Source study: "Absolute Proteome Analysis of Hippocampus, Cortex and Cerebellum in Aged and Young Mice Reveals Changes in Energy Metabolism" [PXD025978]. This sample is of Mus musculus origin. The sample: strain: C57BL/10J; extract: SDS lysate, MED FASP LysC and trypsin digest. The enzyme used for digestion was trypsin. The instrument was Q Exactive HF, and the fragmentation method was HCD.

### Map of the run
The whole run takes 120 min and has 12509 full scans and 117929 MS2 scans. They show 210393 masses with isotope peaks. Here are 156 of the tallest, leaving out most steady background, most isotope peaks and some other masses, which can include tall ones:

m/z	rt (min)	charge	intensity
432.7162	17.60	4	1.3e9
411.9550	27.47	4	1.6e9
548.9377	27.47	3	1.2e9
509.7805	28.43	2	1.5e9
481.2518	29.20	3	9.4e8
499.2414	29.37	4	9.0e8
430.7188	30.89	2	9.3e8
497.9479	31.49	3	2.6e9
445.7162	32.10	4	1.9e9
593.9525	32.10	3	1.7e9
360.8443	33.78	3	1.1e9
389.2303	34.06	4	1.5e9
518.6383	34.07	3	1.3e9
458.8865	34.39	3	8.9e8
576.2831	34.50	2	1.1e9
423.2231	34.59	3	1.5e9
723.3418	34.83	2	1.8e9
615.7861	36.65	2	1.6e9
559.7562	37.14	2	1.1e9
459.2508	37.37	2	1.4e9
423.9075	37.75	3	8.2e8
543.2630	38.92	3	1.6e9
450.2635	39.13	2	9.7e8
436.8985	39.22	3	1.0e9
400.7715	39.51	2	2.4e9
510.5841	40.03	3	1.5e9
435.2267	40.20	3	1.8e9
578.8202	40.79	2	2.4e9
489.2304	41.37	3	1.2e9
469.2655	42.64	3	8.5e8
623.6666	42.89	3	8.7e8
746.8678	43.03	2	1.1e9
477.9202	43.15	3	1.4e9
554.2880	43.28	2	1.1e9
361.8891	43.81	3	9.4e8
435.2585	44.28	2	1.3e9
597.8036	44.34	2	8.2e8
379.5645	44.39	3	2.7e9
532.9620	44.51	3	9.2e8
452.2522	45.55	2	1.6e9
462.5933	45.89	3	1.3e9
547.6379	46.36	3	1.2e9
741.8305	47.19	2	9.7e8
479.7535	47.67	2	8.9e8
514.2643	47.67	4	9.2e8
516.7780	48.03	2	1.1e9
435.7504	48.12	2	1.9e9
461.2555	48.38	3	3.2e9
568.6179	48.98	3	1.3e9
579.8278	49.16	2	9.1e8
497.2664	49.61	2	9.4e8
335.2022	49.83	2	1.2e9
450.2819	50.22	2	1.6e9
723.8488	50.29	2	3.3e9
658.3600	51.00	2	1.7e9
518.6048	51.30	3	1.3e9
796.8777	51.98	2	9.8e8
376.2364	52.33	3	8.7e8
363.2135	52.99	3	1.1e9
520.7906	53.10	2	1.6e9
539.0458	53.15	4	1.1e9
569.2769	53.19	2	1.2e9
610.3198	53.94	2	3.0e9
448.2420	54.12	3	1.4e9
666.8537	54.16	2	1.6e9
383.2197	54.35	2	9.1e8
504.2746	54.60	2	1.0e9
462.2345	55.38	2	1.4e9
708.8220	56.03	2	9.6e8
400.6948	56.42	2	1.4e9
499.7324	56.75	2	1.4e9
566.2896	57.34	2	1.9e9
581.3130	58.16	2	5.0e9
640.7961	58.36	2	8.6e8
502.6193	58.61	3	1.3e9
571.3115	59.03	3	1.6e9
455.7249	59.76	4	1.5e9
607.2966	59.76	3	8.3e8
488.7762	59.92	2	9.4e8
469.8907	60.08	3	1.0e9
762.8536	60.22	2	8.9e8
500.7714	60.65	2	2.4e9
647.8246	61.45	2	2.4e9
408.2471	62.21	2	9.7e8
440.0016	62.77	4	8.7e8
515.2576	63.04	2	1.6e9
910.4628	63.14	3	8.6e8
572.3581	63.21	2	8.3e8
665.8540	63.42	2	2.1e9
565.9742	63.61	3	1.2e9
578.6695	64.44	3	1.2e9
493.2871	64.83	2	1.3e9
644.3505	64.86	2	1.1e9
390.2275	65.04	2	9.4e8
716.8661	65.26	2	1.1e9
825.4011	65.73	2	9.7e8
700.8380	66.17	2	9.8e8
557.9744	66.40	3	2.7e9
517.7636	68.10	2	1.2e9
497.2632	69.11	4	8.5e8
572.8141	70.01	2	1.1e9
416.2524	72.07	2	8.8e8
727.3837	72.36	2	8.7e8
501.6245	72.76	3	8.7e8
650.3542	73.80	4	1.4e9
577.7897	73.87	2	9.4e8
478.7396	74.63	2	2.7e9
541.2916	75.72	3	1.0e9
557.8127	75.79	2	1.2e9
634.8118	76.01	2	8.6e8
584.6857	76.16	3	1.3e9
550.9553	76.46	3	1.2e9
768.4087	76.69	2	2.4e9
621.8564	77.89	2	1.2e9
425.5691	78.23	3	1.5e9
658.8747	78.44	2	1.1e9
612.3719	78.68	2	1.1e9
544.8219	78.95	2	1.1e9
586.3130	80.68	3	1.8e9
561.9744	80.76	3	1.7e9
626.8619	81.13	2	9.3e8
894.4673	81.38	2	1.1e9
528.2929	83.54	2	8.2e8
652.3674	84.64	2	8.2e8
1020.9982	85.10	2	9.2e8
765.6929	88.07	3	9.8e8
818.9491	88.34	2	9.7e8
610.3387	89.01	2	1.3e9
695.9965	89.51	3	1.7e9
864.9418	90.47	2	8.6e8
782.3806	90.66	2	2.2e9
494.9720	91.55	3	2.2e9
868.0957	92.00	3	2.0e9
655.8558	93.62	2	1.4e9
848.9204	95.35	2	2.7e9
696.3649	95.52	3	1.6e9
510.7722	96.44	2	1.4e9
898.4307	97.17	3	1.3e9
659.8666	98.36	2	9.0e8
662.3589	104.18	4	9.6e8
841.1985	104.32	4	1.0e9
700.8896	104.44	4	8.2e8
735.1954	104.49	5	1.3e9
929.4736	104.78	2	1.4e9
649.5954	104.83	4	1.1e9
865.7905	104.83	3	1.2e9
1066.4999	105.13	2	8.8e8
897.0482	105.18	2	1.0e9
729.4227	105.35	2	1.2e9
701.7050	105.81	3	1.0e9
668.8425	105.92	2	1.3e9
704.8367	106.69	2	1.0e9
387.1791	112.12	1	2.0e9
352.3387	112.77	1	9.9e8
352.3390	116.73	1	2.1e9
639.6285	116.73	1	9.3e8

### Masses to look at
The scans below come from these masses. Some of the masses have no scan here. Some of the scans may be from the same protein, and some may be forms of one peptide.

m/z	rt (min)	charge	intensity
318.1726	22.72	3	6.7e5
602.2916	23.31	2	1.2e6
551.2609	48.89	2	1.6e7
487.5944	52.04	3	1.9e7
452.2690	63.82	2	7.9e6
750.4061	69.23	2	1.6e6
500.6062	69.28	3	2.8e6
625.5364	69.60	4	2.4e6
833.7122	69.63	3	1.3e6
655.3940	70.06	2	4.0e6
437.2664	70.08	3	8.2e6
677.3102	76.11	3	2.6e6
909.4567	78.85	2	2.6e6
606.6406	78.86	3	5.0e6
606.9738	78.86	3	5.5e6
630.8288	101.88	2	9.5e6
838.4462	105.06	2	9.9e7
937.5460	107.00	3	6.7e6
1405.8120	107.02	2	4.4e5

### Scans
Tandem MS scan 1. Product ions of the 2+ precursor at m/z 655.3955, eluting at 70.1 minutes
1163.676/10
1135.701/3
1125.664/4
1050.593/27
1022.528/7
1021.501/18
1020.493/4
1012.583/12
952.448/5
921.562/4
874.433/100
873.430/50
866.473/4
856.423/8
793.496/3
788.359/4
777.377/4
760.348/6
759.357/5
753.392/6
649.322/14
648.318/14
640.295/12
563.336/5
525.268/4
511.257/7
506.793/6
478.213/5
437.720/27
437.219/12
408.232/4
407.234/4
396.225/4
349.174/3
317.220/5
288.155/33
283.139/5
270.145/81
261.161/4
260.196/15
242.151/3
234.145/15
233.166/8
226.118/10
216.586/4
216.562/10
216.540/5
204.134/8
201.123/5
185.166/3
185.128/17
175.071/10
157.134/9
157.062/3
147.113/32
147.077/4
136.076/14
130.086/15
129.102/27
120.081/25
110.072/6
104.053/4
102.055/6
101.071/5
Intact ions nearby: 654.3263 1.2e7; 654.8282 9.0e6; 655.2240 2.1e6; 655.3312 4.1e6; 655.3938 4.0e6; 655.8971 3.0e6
Best candidate: ALLPRLEQELK [99%]
Protein: DCN1-like protein 2 (Dcun1d2, Q8BZJ7)
Peaks accounted for: [(147.113, "y_1"), (1050.593, "b_9"), (129.102, "y_1-H2O"), (185.128, "b_2"), (130.086, "y_1-NH3"), (260.196, "y_2"), (1012.583, "y_8"), (1163.676, "b_10"), (157.134, "a_2"), (506.793, "y_8^2"), (102.055, "immonium E"), (563.336, "y_9^2"), (101.071, "immonium Q"), (1125.664, "y_9"), (921.562, "b_8"), (793.496, "b_7")]
Apparently also in the isolation window: SSLFPQGLEDSK, 2+, precursor 654.33. Ions: b_2 175.071, y_2 234.145, b_3 288.155, y_3 349.174, y_4 478.213, y_6 648.318, y_8 873.430

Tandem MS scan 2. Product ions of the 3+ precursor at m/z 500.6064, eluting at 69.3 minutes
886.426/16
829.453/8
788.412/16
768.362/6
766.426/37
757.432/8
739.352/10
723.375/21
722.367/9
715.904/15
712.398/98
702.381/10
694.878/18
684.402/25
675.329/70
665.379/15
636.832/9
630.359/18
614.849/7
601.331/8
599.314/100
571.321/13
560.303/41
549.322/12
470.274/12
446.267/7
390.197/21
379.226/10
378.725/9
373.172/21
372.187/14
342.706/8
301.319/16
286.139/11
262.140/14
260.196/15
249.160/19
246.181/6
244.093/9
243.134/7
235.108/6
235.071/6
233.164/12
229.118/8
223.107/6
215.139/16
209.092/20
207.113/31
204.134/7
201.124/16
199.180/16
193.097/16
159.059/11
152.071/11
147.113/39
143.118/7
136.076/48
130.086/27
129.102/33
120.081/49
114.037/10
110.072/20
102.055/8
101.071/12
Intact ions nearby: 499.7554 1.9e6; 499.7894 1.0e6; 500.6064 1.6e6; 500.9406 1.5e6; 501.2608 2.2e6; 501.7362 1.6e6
Best candidate: IRAEELLDGIQDK [99%]
Protein: N-acetylneuraminate lyase (Npl, Q9DCJ9)
Peaks accounted for: [(599.314, "b_5"), (712.398, "b_6"), (675.329, "y_6"), (560.303, "y_5"), (147.113, "y_1"), (129.102, "y_1-H2O"), (130.086, "y_1-NH3"), (684.402, "a_6"), (390.197, "y_3"), (373.172, "y_3-NH3"), (788.412, "y_7"), (372.187, "y_3-H2O"), (262.140, "y_2"), (571.321, "a_5"), (470.274, "b_4"), (101.071, "immonium Q"), (286.139, "int LDG"), (102.055, "immonium E")]

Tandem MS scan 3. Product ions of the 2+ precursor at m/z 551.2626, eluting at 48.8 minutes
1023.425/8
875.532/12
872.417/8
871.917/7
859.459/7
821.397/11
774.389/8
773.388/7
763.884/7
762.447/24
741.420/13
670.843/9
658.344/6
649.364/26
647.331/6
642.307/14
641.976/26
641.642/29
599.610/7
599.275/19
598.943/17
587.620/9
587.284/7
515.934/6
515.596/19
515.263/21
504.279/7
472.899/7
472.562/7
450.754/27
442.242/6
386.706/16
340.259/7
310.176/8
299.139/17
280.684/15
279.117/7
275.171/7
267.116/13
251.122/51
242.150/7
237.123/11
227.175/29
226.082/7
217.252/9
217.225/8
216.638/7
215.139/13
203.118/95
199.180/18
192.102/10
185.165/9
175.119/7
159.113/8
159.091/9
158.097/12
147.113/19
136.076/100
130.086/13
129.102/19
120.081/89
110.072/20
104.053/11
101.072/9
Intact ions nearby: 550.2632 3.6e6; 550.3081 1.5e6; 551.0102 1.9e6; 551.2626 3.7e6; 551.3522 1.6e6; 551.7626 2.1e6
Best candidate: unassigned

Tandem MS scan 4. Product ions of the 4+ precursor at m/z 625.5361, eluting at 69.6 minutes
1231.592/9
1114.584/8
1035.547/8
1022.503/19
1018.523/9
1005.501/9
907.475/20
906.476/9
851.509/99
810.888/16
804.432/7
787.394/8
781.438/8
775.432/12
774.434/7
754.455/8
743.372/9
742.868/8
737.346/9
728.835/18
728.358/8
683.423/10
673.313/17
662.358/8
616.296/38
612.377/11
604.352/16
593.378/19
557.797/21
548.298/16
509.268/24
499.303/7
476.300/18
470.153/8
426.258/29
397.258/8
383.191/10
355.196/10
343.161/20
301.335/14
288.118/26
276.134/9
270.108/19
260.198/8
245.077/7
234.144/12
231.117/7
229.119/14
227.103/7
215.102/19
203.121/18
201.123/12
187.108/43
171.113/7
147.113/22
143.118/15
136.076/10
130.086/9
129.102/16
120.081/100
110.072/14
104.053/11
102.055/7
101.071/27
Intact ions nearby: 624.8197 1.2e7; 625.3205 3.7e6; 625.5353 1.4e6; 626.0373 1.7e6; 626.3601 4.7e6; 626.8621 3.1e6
Best candidate: LDEATDSFFQNPEAFHRESMK [90%]
Protein: DCN1-like protein 2 (Dcun1d2, Q8BZJ7)
Peaks accounted for: [(120.081, "immonium F"), (616.296, "y_10^2"), (101.071, "immonium Q"), (288.118, "int ATD"), (147.113, "y_1"), (270.108, "int ATD-H2O"), (728.835, "y_12-NH3^2"), (673.313, "y_11^2"), (810.888, "y_13^2"), (129.102, "y_1-H2O"), (110.072, "immonium H"), (229.119, "b_2"), (201.123, "a_2"), (104.053, "immonium M"), (737.346, "y_12^2"), (130.086, "y_1-NH3"), (1005.501, "y_8"), (1231.592, "y_10"), (787.394, "y_6"), (728.358, "y_12-H2O^2"), (102.055, "immonium E")]

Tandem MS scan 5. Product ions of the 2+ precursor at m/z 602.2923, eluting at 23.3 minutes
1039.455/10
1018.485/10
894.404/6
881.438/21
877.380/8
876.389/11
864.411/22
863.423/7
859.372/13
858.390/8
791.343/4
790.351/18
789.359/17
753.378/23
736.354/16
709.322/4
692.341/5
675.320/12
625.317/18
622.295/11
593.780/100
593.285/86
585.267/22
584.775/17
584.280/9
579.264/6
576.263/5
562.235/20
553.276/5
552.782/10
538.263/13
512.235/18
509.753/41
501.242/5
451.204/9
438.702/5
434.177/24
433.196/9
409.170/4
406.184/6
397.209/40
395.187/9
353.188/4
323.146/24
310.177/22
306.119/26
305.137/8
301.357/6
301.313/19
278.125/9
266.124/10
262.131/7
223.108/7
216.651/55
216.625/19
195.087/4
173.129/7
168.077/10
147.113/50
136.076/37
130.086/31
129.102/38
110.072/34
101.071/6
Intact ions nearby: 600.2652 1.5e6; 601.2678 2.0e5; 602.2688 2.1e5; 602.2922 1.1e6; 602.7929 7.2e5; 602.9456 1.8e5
Best candidate: none found

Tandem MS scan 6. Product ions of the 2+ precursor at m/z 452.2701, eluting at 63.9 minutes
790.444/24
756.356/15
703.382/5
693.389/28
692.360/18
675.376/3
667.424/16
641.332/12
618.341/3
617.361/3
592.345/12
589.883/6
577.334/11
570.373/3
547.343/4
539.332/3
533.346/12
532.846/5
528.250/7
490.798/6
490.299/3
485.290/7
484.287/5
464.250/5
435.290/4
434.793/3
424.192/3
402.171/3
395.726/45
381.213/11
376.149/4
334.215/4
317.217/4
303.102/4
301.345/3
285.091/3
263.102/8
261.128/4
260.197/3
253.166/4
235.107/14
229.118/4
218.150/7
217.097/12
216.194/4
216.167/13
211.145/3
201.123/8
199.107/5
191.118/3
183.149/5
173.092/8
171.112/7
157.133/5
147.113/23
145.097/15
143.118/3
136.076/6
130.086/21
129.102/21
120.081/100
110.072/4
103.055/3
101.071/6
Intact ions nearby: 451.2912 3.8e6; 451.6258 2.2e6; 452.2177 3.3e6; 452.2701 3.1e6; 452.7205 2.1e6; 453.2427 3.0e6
Best candidate: IPTFQGLK [99%]
Protein: N-acetylneuraminate lyase (Npl, Q9DCJ9)
Peaks accounted for: [(120.081, "immonium F"), (395.726, "y_7^2"), (693.389, "y_6"), (790.444, "y_7"), (147.113, "y_1"), (129.102, "y_1-H2O"), (130.086, "y_1-NH3"), (592.345, "y_5"), (171.112, "int GL"), (101.071, "immonium Q"), (199.107, "int PT"), (183.149, "a_2"), (317.217, "y_3"), (260.197, "y_2"), (675.376, "y_6-H2O"), (211.145, "b_2"), (143.118, "int GL-CO")]

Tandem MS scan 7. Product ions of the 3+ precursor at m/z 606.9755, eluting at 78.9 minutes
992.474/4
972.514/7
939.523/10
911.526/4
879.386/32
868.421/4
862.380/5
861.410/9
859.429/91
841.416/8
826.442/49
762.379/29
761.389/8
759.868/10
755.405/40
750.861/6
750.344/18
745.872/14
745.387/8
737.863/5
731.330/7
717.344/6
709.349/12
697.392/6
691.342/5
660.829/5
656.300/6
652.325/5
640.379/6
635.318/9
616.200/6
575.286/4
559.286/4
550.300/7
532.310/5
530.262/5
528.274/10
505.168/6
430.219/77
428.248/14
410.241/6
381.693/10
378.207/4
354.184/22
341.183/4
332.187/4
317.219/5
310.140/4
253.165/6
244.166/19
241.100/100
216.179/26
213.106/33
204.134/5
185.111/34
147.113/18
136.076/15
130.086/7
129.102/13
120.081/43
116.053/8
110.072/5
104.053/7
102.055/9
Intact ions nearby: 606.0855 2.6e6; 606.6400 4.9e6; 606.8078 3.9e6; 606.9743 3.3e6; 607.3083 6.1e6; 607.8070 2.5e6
Best candidate: LRQLEDAIEDCTNAVK picked at isotope +1 [99%]
Protein: DnaJ homolog subfamily C member 7 (Dnajc7, Q9QYI3)
Peaks accounted for: [(826.442, "b_7"), (755.405, "b_6"), (879.386, "y_8"), (147.113, "y_1"), (750.344, "y_7"), (129.102, "y_1-H2O"), (939.523, "b_8"), (635.318, "y_6"), (102.055, "immonium E"), (130.086, "y_1-NH3"), (640.379, "b_5"), (253.165, "b_2-NH3"), (532.310, "y_5"), (317.219, "y_3"), (992.474, "y_9"), (911.526, "a_8"), (378.207, "b_6^2")]

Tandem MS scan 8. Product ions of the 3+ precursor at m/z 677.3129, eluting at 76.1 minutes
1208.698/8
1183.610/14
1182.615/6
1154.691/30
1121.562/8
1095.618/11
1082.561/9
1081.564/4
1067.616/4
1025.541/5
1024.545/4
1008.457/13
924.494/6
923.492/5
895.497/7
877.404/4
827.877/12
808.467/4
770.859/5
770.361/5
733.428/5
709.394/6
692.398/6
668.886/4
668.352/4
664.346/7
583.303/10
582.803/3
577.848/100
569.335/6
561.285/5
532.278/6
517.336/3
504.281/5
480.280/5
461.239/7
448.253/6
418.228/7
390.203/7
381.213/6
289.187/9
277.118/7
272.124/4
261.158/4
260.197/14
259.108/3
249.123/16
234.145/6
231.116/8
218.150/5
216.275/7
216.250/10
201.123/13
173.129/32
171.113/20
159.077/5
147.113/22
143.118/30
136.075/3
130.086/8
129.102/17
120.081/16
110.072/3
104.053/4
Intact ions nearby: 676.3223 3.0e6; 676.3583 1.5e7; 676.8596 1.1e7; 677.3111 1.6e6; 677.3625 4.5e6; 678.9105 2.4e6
Best candidate: EFVDGMTELGCDSTERLK [90%]
Protein: DCN1-like protein 2 (Dcun1d2, Q8BZJ7)
Peaks accounted for: [(147.113, "y_1"), (129.102, "y_1-H2O"), (120.081, "immonium F"), (249.123, "a_2"), (260.197, "y_2"), (827.877, "y_15^2"), (130.086, "y_1-NH3"), (1121.562, "y_10"), (277.118, "b_2"), (770.859, "y_14^2 13C"), (770.361, "y_14^2"), (561.285, "y_10^2"), (272.124, "int VDG"), (877.404, "y_16^2"), (104.053, "immonium M"), (259.108, "b_2-H2O")]

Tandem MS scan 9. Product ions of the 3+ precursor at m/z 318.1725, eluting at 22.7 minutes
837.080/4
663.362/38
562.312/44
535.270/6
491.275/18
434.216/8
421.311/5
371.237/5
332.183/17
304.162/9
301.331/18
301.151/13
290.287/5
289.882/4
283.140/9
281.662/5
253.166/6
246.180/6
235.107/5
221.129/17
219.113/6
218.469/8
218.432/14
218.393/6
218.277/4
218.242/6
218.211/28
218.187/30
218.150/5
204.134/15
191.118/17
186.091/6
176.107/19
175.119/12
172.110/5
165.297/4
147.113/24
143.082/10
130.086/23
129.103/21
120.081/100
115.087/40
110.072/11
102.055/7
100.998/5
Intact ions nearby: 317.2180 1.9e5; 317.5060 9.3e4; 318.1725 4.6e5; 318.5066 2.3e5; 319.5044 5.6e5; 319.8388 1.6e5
Best candidate: AAFTAGRMK [99%]
Protein: Enolase-phosphatase E1 (Enoph1, Q8BGB7)
Peaks accounted for: [(120.081, "immonium F"), (562.312, "y_5"), (115.087, "a_2"), (663.362, "y_6"), (147.113, "y_1"), (130.086, "y_1-NH3"), (129.103, "y_1-H2O"), (491.275, "y_4"), (191.118, "int AF-CO"), (332.183, "y_6^2"), (143.082, "b_2"), (219.113, "int AF"), (281.662, "y_5^2")]

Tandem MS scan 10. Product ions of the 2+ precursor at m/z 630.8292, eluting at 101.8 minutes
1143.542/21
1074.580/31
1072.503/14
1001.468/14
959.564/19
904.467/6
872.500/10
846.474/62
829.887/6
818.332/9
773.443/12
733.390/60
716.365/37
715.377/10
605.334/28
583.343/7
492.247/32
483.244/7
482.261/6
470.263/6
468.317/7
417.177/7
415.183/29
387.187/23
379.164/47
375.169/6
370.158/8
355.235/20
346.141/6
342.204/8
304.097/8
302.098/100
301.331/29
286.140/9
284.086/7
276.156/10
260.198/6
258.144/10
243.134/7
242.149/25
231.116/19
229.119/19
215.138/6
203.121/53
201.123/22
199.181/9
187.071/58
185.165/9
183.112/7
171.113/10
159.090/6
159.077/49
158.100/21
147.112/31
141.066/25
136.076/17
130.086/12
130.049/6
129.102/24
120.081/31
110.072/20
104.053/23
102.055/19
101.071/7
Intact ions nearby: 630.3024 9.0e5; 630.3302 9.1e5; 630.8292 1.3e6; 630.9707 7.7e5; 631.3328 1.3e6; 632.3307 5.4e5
Best candidate: GEDLIQILCEK [99%]
Protein: Hematopoietic progenitor cell antigen CD34 (Cd34, Q64314)
Peaks accounted for: [(302.098, "b_3"), (846.474, "y_7"), (733.390, "y_6"), (187.071, "b_2"), (159.077, "a_2"), (379.164, "y_3"), (716.365, "y_6-NH3"), (492.247, "y_4"), (147.112, "y_1"), (1074.580, "y_9"), (415.183, "b_4"), (605.334, "y_5"), (242.149, "int IQ"), (129.102, "y_1-H2O"), (387.187, "a_4"), (201.123, "int DL-CO"), (355.235, "int LIQ"), (102.055, "immonium E"), (959.564, "y_8"), (229.119, "int DL"), (130.086, "y_1-NH3"), (276.156, "y_2"), (715.377, "y_6-H2O"), (258.144, "y_2-H2O"), (342.204, "int DLI"), (284.086, "b_3-H2O"), (468.317, "int LIQI"), (101.071, "immonium Q"), (346.141, "int LCE"), (470.263, "int DLIQ")]

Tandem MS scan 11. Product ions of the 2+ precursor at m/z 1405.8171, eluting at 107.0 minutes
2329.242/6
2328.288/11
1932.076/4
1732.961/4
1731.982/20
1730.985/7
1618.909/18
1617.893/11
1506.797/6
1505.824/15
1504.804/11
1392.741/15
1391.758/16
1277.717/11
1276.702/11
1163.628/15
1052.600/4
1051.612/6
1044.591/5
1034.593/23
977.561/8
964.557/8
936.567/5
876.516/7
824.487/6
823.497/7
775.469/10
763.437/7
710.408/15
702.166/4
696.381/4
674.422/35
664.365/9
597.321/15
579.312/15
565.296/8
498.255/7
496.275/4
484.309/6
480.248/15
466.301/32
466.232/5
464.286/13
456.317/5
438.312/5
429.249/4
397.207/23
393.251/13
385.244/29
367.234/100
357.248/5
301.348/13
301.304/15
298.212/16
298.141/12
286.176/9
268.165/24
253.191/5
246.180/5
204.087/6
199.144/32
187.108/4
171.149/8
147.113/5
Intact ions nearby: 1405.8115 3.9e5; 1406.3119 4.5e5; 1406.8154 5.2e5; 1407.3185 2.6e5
Best candidate: VVVSVPAEVTVILLDIEGTTTPIAFVK [99%]
Protein: Enolase-phosphatase E1 (Enoph1, Q8BGB7)
Peaks accounted for: [(367.234, "b_4-H2O"), (674.422, "y_6"), (466.301, "b_5-H2O"), (199.144, "b_2"), (385.244, "b_4"), (268.165, "int VPA"), (397.207, "int VPAE"), (1034.593, "y_10"), (1618.909, "y_15 13C"), (1391.758, "y_13"), (298.212, "b_3"), (597.321, "int PAEVTV"), (1163.628, "y_11"), (393.251, "y_3"), (464.286, "y_4"), (298.141, "int PAE"), (1504.804, "y_14"), (1276.702, "y_12"), (1617.893, "y_15"), (775.469, "y_7"), (286.176, "int VVS"), (977.561, "y_9"), (171.149, "a_2"), (498.255, "int PAEVT"), (1730.985, "y_16"), (876.516, "y_8"), (763.437, "b_8-H2O"), (484.309, "b_5"), (456.317, "a_5"), (147.113, "y_1"), (246.180, "y_2"), (357.248, "a_4"), (429.249, "int PIAF"), (187.108, "int VS"), (696.381, "y_13^2")]

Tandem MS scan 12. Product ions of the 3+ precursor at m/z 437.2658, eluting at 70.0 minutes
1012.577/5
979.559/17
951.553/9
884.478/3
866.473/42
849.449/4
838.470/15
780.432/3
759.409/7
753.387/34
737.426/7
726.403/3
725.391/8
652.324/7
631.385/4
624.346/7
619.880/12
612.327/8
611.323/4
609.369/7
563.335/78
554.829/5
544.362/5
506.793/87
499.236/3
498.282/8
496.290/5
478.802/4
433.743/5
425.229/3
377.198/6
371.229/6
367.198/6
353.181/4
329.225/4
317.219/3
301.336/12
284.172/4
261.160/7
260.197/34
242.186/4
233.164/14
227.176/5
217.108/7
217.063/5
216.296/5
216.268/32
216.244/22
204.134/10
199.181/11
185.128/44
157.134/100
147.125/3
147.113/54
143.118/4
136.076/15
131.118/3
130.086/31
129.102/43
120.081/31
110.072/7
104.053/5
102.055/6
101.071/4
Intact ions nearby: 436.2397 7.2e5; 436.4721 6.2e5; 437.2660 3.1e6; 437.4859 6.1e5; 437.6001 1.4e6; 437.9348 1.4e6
Same neutral mass as scan 1, in a different charge state and at about the same time. Shared peaks include that scan's b_2, y_1, y_2, y_8, y_8^2 and y_9^2.
Best candidate: ALLPRLEQELK [99%]
Protein: DCN1-like protein 2 (Dcun1d2, Q8BZJ7)
Peaks accounted for: [(157.134, "a_2"), (506.793, "y_8^2"), (563.335, "y_9^2"), (147.113, "y_1"), (185.128, "b_2"), (129.102, "y_1-H2O"), (260.197, "y_2"), (753.387, "int PRLEQE"), (130.086, "y_1-NH3"), (619.880, "y_10^2"), (199.181, "int LL-CO"), (498.282, "y_8-NH3^2"), (624.346, "int PRLEQ"), (102.055, "immonium E"), (371.229, "y_3-H2O"), (496.290, "int PRLE"), (1012.577, "y_8"), (227.176, "int LL"), (242.186, "y_2-H2O"), (101.071, "immonium Q")]

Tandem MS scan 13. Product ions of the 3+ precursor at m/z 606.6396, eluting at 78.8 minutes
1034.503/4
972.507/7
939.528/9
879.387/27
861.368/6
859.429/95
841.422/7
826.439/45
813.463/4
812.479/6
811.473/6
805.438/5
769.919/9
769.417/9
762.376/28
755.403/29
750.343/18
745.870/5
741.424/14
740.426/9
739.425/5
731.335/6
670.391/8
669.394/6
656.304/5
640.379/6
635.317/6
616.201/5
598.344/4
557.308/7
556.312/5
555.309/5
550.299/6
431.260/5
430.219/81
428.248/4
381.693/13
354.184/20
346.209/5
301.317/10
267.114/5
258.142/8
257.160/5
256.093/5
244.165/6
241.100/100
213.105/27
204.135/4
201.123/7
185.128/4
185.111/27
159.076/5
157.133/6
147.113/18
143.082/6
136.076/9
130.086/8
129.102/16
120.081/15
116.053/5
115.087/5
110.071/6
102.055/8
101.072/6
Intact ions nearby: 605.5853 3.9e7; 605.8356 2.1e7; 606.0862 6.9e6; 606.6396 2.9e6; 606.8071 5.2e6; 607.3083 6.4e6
Best candidate: LRQLEDAIEDCTNAVK [99%]
Protein: DnaJ homolog subfamily C member 7 (Dnajc7, Q9QYI3)
Peaks accounted for: [(826.439, "b_7"), (755.403, "b_6"), (879.387, "y_8"), (147.113, "y_1"), (750.343, "y_7"), (129.102, "y_1-H2O"), (939.528, "b_8"), (102.055, "immonium E"), (130.086, "y_1-NH3"), (258.142, "y_5-NH3^2"), (640.379, "b_5"), (861.368, "y_8-H2O"), (635.317, "y_6"), (101.072, "immonium Q"), (431.260, "y_4")]

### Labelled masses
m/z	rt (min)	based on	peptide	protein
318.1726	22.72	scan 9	AAFTAGRMK	Enoph1
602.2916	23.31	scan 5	unassigned	-
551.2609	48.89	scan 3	unassigned	-
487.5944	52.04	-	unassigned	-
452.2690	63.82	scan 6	IPTFQGLK	Npl
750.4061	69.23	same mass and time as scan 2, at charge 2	IRAEELLDGIQDK	Npl
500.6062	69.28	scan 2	IRAEELLDGIQDK	Npl
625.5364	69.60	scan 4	LDEATDSFFQNPEAFHRESMK	Dcun1d2
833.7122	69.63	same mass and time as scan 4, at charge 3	LDEATDSFFQNPEAFHRESMK	Dcun1d2
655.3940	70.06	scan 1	ALLPRLEQELK	Dcun1d2
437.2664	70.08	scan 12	ALLPRLEQELK	Dcun1d2
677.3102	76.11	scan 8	EFVDGMTELGCDSTERLK	Dcun1d2
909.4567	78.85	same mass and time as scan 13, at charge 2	LRQLEDAIEDCTNAVK	Dnajc7
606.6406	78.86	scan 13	LRQLEDAIEDCTNAVK	Dnajc7
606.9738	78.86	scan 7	LRQLEDAIEDCTNAVK picked at isotope +1	Dnajc7
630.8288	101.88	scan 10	GEDLIQILCEK	Cd34
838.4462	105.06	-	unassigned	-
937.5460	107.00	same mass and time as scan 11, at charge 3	VVVSVPAEVTVILLDIEGTTTPIAFVK	Enoph1
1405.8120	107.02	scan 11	VVVSVPAEVTVILLDIEGTTTPIAFVK	Enoph1

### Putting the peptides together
- Scans 1, 4, 8 and 12: 3 peptides of DCN1-like protein 2 (Dcun1d2, Q8BZJ7). These scans cover residues 37-57 and 121-149 of its 259 residues.
- Scans 2 and 6: 2 peptides of N-acetylneuraminate lyase (Npl, Q9DCJ9). These scans cover residues 153-173 of its 320 residues.
- Scans 9 and 11: 2 peptides of Enolase-phosphatase E1 (Enoph1, Q8BGB7). These scans cover residues 2-28 and 117-125 of its 257 residues.